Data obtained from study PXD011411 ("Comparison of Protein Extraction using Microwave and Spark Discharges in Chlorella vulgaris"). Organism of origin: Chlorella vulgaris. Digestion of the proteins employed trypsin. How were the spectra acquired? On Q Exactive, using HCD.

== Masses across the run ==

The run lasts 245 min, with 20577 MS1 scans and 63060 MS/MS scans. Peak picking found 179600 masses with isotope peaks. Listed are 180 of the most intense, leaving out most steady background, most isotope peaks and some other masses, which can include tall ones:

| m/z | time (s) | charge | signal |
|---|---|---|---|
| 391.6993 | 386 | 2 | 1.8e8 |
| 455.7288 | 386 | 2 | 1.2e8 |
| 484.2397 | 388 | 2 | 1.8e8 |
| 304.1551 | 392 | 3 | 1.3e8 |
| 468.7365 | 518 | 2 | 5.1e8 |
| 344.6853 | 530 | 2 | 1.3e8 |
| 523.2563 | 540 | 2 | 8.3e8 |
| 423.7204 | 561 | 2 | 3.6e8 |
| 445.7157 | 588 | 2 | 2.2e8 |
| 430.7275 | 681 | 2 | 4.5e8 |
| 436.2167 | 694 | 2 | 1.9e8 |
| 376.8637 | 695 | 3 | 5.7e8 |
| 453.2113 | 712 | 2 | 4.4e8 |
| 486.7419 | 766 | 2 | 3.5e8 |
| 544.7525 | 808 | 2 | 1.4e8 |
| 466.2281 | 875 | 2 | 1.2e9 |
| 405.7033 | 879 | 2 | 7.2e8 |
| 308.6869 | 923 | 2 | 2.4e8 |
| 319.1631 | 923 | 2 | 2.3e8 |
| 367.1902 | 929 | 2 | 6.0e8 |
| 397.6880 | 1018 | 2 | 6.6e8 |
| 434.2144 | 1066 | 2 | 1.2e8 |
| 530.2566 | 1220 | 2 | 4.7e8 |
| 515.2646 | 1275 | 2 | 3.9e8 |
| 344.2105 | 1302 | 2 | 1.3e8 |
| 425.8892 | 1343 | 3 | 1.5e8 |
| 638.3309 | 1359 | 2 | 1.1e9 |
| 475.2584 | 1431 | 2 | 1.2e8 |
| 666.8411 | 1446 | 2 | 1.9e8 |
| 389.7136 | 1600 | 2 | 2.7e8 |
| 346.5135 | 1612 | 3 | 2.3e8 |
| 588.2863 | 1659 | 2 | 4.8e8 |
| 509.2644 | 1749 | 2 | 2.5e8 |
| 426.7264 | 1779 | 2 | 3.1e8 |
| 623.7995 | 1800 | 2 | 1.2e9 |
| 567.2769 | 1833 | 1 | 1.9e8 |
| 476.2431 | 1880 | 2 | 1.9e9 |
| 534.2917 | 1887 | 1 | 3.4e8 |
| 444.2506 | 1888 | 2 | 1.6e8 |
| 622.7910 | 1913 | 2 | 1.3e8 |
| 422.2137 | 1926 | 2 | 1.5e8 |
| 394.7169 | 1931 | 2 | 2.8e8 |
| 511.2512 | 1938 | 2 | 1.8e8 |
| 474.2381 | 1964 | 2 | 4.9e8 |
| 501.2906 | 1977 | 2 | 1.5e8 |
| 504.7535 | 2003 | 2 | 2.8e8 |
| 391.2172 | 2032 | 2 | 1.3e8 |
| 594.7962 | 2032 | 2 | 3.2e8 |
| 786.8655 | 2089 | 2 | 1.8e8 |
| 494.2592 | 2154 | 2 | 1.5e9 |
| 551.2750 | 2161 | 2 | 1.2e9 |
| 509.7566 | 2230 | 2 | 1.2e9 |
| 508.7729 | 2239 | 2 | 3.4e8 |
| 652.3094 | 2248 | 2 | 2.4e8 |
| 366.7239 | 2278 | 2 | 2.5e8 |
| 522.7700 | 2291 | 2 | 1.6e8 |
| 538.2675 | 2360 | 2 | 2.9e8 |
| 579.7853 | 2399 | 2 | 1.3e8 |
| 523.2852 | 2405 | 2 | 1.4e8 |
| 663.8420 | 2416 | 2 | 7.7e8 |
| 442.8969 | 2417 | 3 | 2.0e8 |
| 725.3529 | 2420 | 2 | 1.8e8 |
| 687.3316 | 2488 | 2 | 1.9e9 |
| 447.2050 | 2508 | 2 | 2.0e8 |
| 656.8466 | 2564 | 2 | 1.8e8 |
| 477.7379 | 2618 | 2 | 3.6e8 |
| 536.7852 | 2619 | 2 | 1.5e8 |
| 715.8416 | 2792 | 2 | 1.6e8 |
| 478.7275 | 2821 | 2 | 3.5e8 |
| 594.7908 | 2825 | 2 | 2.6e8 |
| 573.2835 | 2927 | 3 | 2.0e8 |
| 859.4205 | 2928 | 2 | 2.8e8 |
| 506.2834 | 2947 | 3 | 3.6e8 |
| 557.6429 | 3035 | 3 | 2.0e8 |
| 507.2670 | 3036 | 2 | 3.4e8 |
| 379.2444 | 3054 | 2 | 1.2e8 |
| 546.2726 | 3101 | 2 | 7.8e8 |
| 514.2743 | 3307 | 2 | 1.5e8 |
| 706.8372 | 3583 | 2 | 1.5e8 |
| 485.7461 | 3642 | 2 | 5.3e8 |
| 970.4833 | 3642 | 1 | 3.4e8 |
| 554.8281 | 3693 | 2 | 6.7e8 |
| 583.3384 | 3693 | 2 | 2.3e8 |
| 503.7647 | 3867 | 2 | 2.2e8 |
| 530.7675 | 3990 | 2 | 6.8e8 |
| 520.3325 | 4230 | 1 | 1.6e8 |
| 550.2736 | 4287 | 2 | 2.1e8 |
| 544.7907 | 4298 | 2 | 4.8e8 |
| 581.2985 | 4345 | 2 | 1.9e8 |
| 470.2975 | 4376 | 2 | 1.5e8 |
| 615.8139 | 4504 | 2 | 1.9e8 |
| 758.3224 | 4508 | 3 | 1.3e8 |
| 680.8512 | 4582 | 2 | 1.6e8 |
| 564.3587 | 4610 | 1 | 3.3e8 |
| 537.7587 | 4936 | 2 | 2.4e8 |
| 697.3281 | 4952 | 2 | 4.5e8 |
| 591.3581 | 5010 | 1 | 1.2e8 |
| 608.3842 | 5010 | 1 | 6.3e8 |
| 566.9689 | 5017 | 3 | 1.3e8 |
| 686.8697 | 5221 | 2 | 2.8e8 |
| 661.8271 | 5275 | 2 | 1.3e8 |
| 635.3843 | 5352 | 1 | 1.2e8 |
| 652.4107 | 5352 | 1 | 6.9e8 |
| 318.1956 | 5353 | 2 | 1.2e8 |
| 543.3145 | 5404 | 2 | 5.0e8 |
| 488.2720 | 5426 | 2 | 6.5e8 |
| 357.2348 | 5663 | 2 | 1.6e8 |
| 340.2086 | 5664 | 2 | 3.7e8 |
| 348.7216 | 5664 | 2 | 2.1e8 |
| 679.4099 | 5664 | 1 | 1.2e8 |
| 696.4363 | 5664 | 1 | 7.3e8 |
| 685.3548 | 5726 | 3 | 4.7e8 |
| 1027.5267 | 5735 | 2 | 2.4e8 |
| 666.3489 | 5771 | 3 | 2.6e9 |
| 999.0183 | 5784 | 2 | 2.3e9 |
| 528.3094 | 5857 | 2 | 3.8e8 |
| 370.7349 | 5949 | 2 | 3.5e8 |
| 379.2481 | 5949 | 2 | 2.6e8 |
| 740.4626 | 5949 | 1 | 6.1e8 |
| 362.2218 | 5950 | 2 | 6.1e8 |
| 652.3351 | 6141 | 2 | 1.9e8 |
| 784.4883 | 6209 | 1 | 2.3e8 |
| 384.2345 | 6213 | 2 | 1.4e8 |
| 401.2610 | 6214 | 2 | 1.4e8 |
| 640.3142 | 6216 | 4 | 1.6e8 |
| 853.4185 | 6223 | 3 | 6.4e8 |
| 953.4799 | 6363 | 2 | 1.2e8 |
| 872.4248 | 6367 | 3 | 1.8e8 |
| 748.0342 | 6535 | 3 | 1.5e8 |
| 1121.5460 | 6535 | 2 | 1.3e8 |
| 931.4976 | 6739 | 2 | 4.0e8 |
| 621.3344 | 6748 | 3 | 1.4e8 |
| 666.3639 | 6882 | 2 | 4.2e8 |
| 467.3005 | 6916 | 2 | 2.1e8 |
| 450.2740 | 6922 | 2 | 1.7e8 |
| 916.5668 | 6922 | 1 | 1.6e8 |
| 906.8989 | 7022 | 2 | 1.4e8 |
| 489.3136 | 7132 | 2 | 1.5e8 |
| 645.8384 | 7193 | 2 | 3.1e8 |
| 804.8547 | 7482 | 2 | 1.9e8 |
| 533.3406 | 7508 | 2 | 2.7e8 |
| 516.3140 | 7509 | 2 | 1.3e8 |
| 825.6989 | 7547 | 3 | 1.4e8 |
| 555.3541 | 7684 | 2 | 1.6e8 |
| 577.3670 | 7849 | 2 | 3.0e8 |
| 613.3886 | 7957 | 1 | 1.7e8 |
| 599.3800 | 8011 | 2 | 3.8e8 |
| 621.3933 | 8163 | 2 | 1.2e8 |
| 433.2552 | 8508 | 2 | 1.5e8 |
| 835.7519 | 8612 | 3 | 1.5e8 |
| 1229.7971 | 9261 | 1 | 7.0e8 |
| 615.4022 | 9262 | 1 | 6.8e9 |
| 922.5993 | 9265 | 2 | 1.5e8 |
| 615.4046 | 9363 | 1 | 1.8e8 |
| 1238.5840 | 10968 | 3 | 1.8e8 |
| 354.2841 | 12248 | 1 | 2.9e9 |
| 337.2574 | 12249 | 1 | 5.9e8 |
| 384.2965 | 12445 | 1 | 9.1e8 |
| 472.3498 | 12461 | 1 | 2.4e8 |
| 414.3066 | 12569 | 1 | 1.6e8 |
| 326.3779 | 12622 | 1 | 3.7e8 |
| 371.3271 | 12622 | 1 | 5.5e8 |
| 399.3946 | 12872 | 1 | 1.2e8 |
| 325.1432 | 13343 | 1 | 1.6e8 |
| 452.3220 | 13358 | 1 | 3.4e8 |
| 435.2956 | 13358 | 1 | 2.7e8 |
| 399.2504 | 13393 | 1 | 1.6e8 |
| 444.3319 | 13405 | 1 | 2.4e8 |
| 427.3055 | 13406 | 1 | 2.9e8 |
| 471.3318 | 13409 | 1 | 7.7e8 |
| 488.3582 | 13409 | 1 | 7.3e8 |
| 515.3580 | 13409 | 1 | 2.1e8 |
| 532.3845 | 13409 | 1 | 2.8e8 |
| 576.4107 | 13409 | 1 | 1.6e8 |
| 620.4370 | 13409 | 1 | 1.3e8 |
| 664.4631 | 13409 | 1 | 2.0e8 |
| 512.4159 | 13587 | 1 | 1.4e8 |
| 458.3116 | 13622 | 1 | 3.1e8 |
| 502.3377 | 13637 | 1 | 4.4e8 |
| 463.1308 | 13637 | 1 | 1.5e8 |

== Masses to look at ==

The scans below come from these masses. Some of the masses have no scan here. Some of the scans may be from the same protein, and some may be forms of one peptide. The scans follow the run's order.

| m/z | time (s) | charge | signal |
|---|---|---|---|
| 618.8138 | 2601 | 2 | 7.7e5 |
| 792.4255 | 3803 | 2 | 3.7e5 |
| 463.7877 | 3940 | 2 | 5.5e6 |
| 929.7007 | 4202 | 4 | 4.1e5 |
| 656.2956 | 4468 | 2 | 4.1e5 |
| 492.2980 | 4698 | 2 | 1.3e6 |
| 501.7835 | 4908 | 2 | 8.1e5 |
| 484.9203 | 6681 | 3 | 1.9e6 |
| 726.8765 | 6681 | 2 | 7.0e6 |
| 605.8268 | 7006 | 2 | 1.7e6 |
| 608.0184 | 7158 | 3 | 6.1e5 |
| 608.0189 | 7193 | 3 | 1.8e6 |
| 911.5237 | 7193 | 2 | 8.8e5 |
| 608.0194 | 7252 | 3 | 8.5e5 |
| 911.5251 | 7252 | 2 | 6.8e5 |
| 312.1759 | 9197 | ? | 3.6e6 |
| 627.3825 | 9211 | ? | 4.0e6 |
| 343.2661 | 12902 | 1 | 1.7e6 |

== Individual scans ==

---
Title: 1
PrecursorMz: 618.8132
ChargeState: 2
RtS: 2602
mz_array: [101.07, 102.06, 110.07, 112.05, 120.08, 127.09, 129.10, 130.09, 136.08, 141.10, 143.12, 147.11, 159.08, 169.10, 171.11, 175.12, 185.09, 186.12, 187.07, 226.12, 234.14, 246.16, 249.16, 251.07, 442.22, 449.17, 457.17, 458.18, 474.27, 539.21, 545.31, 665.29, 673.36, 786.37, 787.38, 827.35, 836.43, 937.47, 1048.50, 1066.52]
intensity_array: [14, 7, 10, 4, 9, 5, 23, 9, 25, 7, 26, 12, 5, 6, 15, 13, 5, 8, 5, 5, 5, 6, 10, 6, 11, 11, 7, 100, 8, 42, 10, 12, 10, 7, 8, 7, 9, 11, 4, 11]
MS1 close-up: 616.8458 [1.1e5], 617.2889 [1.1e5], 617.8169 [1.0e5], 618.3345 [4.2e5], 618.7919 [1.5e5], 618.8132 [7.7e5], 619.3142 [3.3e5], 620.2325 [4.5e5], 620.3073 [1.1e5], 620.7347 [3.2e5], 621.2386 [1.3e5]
Marked peaks: y1 +R at 175.12, y4 +GLE at 474.27, y5 +A at 545.31, y6 +Q at 673.36, y7 +Y at 836.43, y8 +T at 937.47, y9 +E at 1066.52, b2 +AV at 171.11, y9-H2O at 1048.50, a2 at 143.12, immonium Q at 101.07, immonium E at 102.06, immonium Y at 136.08
Ranking:
1. AVETYQAGLER (99%)
From: STI1 domain-containing protein (D9Q98_003618, A0A9D4TSX7)

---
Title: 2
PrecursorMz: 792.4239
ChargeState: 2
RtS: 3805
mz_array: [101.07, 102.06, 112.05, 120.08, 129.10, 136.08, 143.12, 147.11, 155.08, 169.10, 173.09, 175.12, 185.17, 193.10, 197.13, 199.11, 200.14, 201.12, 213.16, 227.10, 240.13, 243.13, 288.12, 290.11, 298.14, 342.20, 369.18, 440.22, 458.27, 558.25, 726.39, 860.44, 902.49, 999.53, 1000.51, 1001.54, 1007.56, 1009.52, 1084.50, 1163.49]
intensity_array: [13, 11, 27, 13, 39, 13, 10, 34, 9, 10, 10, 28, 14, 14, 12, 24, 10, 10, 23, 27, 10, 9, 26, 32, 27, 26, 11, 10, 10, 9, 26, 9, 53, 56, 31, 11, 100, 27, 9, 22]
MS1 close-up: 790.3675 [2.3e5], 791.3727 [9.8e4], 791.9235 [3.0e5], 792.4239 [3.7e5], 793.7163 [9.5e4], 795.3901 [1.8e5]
Marked peaks: y1 +K at 147.11, y10 at 902.49, y11 +V at 1001.54, b3 +AAP at 240.13, b4 +E at 369.18, b5 +A at 440.22, y1-H2O at 129.10, immonium E at 102.06
Ranking:
1. AAPEAAAVPAAASGLTSK as its M+1 isotope (80%)
2. VLELEPGNSAAGQVAK as its M+1 isotope (10%)
Another sequence also explains some of the peaks.
From: Uncharacterized protein (D9Q98_004843, A0A9D4TN71), if the peptide is right

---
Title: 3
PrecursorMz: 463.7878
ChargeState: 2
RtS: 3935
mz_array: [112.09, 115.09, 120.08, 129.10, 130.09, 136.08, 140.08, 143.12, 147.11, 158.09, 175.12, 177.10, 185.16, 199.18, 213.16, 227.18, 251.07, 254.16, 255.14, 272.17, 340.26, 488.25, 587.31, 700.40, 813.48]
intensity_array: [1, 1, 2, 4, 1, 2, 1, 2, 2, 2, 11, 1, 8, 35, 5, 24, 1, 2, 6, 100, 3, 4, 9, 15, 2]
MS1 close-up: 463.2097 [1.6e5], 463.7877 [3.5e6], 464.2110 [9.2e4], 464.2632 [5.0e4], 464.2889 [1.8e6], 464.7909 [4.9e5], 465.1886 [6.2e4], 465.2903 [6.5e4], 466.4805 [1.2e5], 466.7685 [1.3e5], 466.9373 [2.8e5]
Marked peaks: y1 +R at 175.12, y2 +P at 272.17, y4 +TD at 488.25, y5 +V at 587.31, y6 +I at 700.40, y7 +L at 813.48, b2 +LL at 227.18, b3 +I at 340.26, y1-NH3 at 158.09, y2-H2O at 254.16, y2-NH3 at 255.14, a2 at 199.18, int(IV-CO) at 185.16, int(IV) at 213.16, immonium R-NH3 at 112.09
Ranking:
1. LLIVTDPR (99%)
From: Small ribosomal subunit protein uS2 (D9Q98_007946, A0A9D4THW4)

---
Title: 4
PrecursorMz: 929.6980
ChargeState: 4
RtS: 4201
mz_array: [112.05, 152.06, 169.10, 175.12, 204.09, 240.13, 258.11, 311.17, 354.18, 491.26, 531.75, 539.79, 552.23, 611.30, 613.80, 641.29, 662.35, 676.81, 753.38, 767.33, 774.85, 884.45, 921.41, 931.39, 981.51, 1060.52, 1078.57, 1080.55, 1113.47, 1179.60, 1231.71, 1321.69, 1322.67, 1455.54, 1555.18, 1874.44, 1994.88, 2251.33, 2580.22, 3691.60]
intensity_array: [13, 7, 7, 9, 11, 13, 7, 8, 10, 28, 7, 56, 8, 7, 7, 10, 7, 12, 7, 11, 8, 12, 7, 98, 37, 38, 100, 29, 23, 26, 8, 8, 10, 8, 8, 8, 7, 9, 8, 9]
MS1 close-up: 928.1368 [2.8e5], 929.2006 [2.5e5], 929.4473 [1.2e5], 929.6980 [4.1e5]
Marked peaks: y1 +R at 175.12, y7 at 884.45, y8 +P at 981.51, y8²⁺ at 491.26, y9 +P at 1078.57, y9²⁺ at 539.79, y10 +T at 1179.60, y12 +AA at 1321.69, b11 at 1113.47, b13²⁺ +PA at 641.29, b14²⁺ +A at 676.81, int(PA) at 169.10, int(PAA) at 240.13, int(QE) at 258.11, int(PAAA) at 311.17, int(GQPA) at 354.18
Ranking:
1. TDDRPEPSTGGPAAASSGQPAAASAAAAATPPPVQQQER as its M+2 isotope (55%)
2. TDDRPEPSTGGPAAASSGQ(deam)PAAASAAAAATPPPVQQQER as its M+1 isotope (5%)
3. something unlisted (40%)
The 1 Da shift has two readings: isotope or deamidation.
From: STI1 domain-containing protein (D9Q98_003618, A0A9D4TSX7), if the peptide is right

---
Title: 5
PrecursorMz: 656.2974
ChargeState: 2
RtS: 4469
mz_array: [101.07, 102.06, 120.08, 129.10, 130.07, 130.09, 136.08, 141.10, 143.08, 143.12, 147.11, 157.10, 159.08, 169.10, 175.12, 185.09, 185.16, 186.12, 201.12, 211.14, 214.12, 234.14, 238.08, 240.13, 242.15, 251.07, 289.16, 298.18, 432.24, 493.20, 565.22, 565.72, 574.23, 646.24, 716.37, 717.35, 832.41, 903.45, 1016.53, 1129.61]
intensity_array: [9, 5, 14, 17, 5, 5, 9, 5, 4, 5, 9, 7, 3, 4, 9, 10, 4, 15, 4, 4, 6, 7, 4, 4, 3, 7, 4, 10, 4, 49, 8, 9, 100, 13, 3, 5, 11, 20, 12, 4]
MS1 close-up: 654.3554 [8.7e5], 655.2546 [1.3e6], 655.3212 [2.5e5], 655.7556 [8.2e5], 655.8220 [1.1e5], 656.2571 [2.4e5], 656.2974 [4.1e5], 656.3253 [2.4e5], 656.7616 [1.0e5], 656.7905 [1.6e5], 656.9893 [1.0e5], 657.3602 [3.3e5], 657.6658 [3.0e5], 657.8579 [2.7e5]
Marked peaks: y1 +K at 147.11, y2 +S at 234.14, y1-H2O at 129.10, y1-NH3 at 130.09, a1 at 101.07, immonium E at 102.06, immonium Y at 136.08
Ranking:
1. QWDDAVEAYSK (40%)
2. something unlisted (60%)
From: STI1 domain-containing protein (D9Q98_003618, A0A9D4TSX7), if the peptide is right

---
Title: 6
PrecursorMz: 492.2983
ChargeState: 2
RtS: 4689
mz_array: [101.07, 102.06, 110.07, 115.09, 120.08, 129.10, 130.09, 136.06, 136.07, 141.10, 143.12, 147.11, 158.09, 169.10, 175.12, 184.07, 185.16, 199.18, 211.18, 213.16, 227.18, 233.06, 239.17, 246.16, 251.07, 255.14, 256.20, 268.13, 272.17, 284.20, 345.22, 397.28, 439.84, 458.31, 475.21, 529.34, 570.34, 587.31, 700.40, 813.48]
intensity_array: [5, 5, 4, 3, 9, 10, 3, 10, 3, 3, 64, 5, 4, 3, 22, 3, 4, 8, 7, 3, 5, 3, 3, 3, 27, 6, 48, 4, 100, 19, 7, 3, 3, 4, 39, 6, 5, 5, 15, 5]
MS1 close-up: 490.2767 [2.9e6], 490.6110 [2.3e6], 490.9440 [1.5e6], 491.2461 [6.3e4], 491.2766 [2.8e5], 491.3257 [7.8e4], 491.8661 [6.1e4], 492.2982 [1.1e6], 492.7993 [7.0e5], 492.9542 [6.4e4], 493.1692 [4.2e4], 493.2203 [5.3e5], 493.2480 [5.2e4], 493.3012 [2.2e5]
Relative to scan 3, this peptide measures about 57.02 Da heavier. Recurring here: that scan's y1, y2, y5, y6 and y7. Moved by the same mass: scan 3's b2 to 284.20, b3 to 397.28.
Marked peaks: y1 +R at 175.12, y2 +P at 272.17, y5 +VTD at 587.31, y6 +I at 700.40, y7 +L at 813.48, b2 +(cam)-LL at 284.20, b3 +I at 397.28, y1-NH3 at 158.09, y2-NH3 at 255.14, a1 at 143.12, a2 at 256.20, int(IV-CO) at 185.16, int(LI-CO) at 199.18, int(IV) at 213.16, int(LI) at 227.18
Ranking:
1. (cam)-LLIVTDPR (90%)
From: Small ribosomal subunit protein uS2 (D9Q98_007946, A0A9D4THW4)

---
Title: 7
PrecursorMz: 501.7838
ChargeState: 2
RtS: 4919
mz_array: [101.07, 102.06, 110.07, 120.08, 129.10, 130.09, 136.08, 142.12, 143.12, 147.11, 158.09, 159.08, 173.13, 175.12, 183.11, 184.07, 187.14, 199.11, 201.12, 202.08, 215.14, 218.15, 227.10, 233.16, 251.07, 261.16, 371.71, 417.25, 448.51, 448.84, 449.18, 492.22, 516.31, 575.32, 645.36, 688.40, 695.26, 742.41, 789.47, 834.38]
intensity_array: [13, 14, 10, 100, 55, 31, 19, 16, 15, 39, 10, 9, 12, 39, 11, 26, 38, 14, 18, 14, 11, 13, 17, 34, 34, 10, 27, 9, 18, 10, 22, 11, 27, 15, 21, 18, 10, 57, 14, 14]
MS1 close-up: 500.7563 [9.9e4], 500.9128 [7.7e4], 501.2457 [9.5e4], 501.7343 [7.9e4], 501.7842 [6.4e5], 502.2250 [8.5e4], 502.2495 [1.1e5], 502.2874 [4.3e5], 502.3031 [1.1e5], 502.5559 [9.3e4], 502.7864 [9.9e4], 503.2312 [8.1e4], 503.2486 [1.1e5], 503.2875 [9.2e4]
Marked peaks: y1 +K at 147.11, y3 +GG at 261.16, y6 +Q(deam)GK at 575.32, y7 +I at 688.40, b8 at 742.41, b8²⁺ at 371.71, y1-NH3 at 130.09, a2 at 129.10
Ranking:
1. VGSAIQ(deam)GKGGK (35%)
2. KDLEAAVQK as its M+1 isotope (25%)
3. something unlisted (40%)
Another sequence also explains some of the peaks.
From: Uncharacterized protein (D9Q98_006704, A0A9D4YVH6), if the peptide is right

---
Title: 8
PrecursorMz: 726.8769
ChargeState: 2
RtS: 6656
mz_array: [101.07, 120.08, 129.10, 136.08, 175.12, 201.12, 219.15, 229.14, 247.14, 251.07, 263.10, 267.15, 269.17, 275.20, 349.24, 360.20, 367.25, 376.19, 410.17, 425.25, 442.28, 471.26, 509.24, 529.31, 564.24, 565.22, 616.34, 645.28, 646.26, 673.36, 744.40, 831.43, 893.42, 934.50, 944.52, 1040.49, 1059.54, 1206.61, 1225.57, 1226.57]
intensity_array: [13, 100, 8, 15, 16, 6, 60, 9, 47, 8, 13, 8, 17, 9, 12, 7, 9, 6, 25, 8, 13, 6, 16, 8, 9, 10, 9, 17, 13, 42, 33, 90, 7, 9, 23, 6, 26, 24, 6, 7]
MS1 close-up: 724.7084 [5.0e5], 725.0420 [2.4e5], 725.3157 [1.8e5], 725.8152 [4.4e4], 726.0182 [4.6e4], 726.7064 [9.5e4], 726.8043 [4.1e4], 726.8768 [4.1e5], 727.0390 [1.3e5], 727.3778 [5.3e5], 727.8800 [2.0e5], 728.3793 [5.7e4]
Marked peaks: y1 +R at 175.12, y4 +PLG at 442.28, y5 +S at 529.31, y6 +S at 616.34, y7 +G at 673.36, y8 +A at 744.40, y9 +S at 831.43, y10 +I at 944.52, y11 +D at 1059.54, y12 +F at 1206.61, b2 +VF at 247.14, b4 +FD at 509.24, y4-NH3 at 425.25, a2 at 219.15, int(IS) at 201.12, int(FD) at 263.10, int(FDI) at 376.19, int(FFD) at 410.17, immonium F at 120.08
Ranking:
1. VFFDISAGSSPLGR (99%)
From: Peptidyl-prolyl cis-trans isomerase (D9Q98_005891, A0A9D4TWN5)

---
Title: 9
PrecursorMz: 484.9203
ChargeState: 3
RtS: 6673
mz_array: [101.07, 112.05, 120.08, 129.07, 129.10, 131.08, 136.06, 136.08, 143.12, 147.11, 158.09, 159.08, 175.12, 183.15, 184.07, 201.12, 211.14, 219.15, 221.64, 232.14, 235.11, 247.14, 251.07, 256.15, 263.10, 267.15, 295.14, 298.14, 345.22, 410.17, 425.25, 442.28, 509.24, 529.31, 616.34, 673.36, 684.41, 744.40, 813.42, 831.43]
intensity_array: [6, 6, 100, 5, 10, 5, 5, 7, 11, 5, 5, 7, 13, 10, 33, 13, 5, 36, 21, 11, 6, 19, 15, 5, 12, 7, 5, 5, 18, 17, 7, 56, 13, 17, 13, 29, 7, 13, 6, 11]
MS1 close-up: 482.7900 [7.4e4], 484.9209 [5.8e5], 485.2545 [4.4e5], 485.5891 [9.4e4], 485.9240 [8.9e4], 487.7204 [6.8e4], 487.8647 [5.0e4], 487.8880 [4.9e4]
Same neutral mass as scan 8, in a different charge state and at about the same time. Recurring here: scan 8's b4, y1, y4, y5, y6, y7, y8 and y9.
Marked peaks: y1 +R at 175.12, y2 +G at 232.14, y3 +L at 345.22, y4 +P at 442.28, y4²⁺ at 221.64, y5 +S at 529.31, y6 +S at 616.34, y7 +G at 673.36, y8 +A at 744.40, y9 +S at 831.43, b2 +VF at 247.14, b4 +FD at 509.24, y1-NH3 at 158.09, y4-NH3 at 425.25, y5-H2O²⁺ at 256.15, y9-H2O at 813.42, a2 at 219.15, int(AG-CO) at 101.07, int(AG) at 129.07, int(SA-CO) at 131.08, int(SA) at 159.08, int(PL-CO) at 183.15, int(IS) at 201.12, int(PL) at 211.14, int(FD-CO) at 235.11, int(FD) at 263.10, int(FF-CO) at 267.15, int(FF) at 295.14, int(FFD) at 410.17, immonium F at 120.08
Ranking:
1. VFFDISAGSSPLGR (99%)
From: Peptidyl-prolyl cis-trans isomerase (D9Q98_005891, A0A9D4TWN5)

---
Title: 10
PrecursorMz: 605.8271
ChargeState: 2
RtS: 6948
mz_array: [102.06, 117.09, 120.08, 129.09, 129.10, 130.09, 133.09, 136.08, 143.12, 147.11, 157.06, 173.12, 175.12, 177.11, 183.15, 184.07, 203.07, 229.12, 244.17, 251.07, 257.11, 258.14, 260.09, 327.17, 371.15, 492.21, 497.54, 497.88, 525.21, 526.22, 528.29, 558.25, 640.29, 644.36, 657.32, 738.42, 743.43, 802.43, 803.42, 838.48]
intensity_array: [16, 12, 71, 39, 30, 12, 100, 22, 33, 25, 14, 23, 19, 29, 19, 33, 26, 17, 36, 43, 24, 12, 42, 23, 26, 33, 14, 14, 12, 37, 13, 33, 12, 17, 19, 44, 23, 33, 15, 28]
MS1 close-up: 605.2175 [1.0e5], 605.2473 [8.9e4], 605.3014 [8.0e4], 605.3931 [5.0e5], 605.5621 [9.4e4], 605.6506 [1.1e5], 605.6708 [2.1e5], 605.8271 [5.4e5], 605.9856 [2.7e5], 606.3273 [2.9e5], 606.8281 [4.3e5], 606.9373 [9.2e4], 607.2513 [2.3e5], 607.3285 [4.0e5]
Marked peaks: y1 +K at 147.11, y7 at 838.48, b2 +SD at 203.07, b3 +G at 260.09, y1-H2O at 129.10, y1-NH3 at 130.09, immonium F at 120.08
Ranking:
1. SDGIFVFNLAK (90%)
From: Small ribosomal subunit protein uS2 (D9Q98_007946, A0A9D4THW4)

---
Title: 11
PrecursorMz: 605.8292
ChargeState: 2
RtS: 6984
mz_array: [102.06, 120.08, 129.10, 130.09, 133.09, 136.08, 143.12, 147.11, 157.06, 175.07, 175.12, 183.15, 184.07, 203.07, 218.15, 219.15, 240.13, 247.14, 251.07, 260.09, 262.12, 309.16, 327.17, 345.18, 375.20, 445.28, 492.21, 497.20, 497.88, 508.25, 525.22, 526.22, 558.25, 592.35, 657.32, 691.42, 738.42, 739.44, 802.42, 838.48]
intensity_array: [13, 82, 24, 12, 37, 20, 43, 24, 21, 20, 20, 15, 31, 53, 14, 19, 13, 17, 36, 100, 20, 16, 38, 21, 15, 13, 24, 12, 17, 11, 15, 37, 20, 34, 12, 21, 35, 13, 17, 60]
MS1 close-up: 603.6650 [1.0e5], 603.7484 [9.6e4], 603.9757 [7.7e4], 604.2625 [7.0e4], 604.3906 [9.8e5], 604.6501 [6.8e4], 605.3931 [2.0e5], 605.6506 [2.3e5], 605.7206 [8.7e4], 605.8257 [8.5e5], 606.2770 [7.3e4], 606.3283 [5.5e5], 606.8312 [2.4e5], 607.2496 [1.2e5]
The same precursor as scan 10. Recurring here: scan 10's b2, b3, y1 and y7.
Marked peaks: y1 +K at 147.11, y2 +A at 218.15, y4 +NL at 445.28, y5 +F at 592.35, y6 +V at 691.42, y7 +F at 838.48, b2 +SD at 203.07, b3 +G at 260.09, y1-H2O at 129.10, y1-NH3 at 130.09, a2 at 175.07, int(FV-CO) at 219.15, int(FV) at 247.14, int(FN) at 262.12, int(FNL) at 375.20, int(FVFN) at 508.25, immonium F at 120.08
Ranking:
1. SDGIFVFNLAK (99%)
From: Small ribosomal subunit protein uS2 (D9Q98_007946, A0A9D4THW4)

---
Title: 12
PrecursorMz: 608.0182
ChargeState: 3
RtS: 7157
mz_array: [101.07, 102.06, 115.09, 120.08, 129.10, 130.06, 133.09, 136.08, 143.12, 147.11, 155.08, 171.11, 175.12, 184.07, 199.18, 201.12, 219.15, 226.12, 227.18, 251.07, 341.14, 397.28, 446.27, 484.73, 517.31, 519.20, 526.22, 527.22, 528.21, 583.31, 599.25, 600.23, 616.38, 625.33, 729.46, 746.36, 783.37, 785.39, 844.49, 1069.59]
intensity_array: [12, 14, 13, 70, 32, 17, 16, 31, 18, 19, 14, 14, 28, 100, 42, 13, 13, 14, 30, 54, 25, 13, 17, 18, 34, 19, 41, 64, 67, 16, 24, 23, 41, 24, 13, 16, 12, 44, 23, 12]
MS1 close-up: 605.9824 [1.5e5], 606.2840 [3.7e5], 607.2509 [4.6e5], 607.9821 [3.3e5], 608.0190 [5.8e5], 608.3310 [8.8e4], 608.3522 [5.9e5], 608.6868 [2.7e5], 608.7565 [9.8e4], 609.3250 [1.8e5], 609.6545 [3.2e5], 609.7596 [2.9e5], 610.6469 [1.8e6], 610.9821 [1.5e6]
Marked peaks: y1 +R at 175.12, y4 +ISA at 446.27, y5 +A at 517.31, y6 +V at 616.38, y7 +I at 729.46, y8 +D at 844.49, y10 +PQ at 1069.59, b2 +II at 227.18, b4 +VA at 397.28, a2 at 199.18, int(ENP) at 341.14, immonium Q at 101.07, immonium E at 102.06
Ranking:
1. IIVAIENPQDIVAISAR (99%)
From: Small ribosomal subunit protein uS2 (D9Q98_007946, A0A9D4THW4)

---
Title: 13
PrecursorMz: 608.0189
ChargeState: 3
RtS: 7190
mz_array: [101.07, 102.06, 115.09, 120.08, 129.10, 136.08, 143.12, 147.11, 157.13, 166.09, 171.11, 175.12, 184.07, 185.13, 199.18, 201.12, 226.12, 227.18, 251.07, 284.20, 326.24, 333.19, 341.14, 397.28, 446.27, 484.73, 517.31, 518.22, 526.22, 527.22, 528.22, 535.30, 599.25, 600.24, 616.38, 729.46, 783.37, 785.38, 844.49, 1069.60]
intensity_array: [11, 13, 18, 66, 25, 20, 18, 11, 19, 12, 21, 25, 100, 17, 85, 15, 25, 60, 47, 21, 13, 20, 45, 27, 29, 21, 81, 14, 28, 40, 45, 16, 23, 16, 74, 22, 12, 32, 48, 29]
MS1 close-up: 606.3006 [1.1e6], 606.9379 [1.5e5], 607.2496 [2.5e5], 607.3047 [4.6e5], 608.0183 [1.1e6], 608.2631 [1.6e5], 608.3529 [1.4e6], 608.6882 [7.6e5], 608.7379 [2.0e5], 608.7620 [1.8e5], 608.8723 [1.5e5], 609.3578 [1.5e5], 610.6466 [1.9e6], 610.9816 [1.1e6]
Same precursor as scan 12. The peaks in common include that scan's b4, y1, y4, y5, y6, y7, y8 and y10.
Marked peaks: y1 +R at 175.12, y3 +SA at 333.19, y4 +I at 446.27, y5 +A at 517.31, y6 +V at 616.38, y7 +I at 729.46, y8 +D at 844.49, y10 +PQ at 1069.60, y10²⁺ at 535.30, b2 +II at 227.18, b3 +V at 326.24, b4 +A at 397.28, a2 at 199.18, int(VA-CO) at 143.12, int(AI-CO) at 157.13, int(VA) at 171.11, int(AI) at 185.13, int(IS) at 201.12, int(PQ) at 226.12, int(IVA) at 284.20, int(ENP) at 341.14, immonium Q at 101.07, immonium E at 102.06
Ranking:
1. IIVAIENPQDIVAISAR (99%)
From: Small ribosomal subunit protein uS2 (D9Q98_007946, A0A9D4THW4)

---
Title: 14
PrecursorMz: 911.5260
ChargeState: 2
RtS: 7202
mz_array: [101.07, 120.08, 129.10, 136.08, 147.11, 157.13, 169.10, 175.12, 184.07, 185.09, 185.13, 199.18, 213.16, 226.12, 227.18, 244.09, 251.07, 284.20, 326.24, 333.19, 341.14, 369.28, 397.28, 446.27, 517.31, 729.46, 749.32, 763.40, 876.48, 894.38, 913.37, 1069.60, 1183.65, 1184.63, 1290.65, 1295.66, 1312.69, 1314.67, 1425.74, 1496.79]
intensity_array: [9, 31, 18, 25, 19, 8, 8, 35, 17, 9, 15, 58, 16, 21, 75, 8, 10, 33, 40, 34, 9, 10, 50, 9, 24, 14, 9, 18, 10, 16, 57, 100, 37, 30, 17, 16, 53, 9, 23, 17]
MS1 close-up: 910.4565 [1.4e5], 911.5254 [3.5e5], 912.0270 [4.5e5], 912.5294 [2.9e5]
Same neutral mass as scan 13, at another charge and at about the same time. The peaks in common include that scan's b3, b4, y1, y3, y4, y5, y7 and y10.
Marked peaks: y1 +R at 175.12, y3 +SA at 333.19, y4 +I at 446.27, y5 +A at 517.31, y7 +IV at 729.46, y10 +PQD at 1069.60, y11 +N at 1183.65, y12 +E at 1312.69, y14 +AI at 1496.79, b2 +II at 227.18, b3 +V at 326.24, b4 +A at 397.28, y12-NH3 at 1295.66, a2 at 199.18, a4 at 369.28, int(AI-CO) at 157.13, int(AI) at 185.13, int(IV) at 213.16, int(PQ) at 226.12, int(EN) at 244.09, int(IVA) at 284.20, int(ENP) at 341.14, immonium Q at 101.07
Ranking:
1. IIVAIENPQDIVAISAR (99%)
From: Small ribosomal subunit protein uS2 (D9Q98_007946, A0A9D4THW4)

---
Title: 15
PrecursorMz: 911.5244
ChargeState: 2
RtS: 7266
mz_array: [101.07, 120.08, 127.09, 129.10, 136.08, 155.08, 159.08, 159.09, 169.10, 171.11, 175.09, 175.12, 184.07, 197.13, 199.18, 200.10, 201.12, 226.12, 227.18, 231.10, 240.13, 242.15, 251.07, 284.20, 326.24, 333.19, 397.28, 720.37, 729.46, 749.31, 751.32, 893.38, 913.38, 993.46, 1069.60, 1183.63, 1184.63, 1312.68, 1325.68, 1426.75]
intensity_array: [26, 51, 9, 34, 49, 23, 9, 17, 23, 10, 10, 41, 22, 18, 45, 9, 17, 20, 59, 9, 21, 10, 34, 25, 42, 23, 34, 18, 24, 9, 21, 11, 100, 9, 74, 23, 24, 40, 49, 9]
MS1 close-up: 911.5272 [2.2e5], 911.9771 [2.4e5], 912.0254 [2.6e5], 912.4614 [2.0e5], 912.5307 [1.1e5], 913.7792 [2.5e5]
Same neutral mass as scan 13, in a different charge state. The peaks in common include scan 13's b2, b3, b4, y1, y3, y7 and y10.
Marked peaks: y1 +R at 175.12, y3 +SA at 333.19, y7 at 729.46, y10 +PQD at 1069.60, y12 +EN at 1312.68, b2 +II at 227.18, b3 +V at 326.24, b4 +A at 397.28, a2 at 199.18, int(IVA) at 284.20, immonium Q at 101.07
Ranking:
1. IIVAIENPQDIVAISAR (99%)
From: Small ribosomal subunit protein uS2 (D9Q98_007946, A0A9D4THW4)

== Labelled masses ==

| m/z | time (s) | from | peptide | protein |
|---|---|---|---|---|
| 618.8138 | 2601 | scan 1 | AVETYQAGLER | STI1 domain-containing protein (A0A9D4TSX7) |
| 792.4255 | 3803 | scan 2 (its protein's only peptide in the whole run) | AAPEAAAVPAAASGLTSK as its M+1 isotope (uncertain) | Uncharacterized protein (A0A9D4TN71), if the peptide is right (rests on one peptide) |
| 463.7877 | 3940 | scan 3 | LLIVTDPR | Small ribosomal subunit protein uS2 (A0A9D4THW4) |
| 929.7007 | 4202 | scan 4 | TDDRPEPSTGGPAAASSGQPAAASAAAAATPPPVQQQER as its M+2 isotope (uncertain) | STI1 domain-containing protein (A0A9D4TSX7), if the peptide is right |
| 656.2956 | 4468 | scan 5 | QWDDAVEAYSK (only a guess) | STI1 domain-containing protein (A0A9D4TSX7), if the peptide is right |
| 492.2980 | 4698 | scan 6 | (cam)-LLIVTDPR | Small ribosomal subunit protein uS2 (A0A9D4THW4) |
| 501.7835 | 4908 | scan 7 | VGSAIQ(deam)GKGGK (only a guess) | Uncharacterized protein (A0A9D4YVH6), if the peptide is right |
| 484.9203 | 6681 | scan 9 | VFFDISAGSSPLGR | Peptidyl-prolyl cis-trans isomerase (A0A9D4TWN5) |
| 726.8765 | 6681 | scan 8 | VFFDISAGSSPLGR | Peptidyl-prolyl cis-trans isomerase (A0A9D4TWN5) |
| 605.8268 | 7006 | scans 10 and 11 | SDGIFVFNLAK | Small ribosomal subunit protein uS2 (A0A9D4THW4) |
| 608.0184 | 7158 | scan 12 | IIVAIENPQDIVAISAR | Small ribosomal subunit protein uS2 (A0A9D4THW4) |
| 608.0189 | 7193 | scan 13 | IIVAIENPQDIVAISAR | Small ribosomal subunit protein uS2 (A0A9D4THW4) |
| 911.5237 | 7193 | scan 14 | IIVAIENPQDIVAISAR | Small ribosomal subunit protein uS2 (A0A9D4THW4) |
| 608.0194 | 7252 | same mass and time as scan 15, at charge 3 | IIVAIENPQDIVAISAR | Small ribosomal subunit protein uS2 (A0A9D4THW4) |
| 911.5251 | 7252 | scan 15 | IIVAIENPQDIVAISAR | Small ribosomal subunit protein uS2 (A0A9D4THW4) |
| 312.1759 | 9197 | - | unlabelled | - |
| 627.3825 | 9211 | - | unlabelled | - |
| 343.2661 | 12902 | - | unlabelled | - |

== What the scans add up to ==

- Scans 3, 6, 10, 11, 12, 13, 14 and 15: 3 peptides of Small ribosomal subunit protein uS2 (D9Q98_007946, A0A9D4THW4). These scans cover residues 38-48, 59-75 and 116-123 of its 289 residues.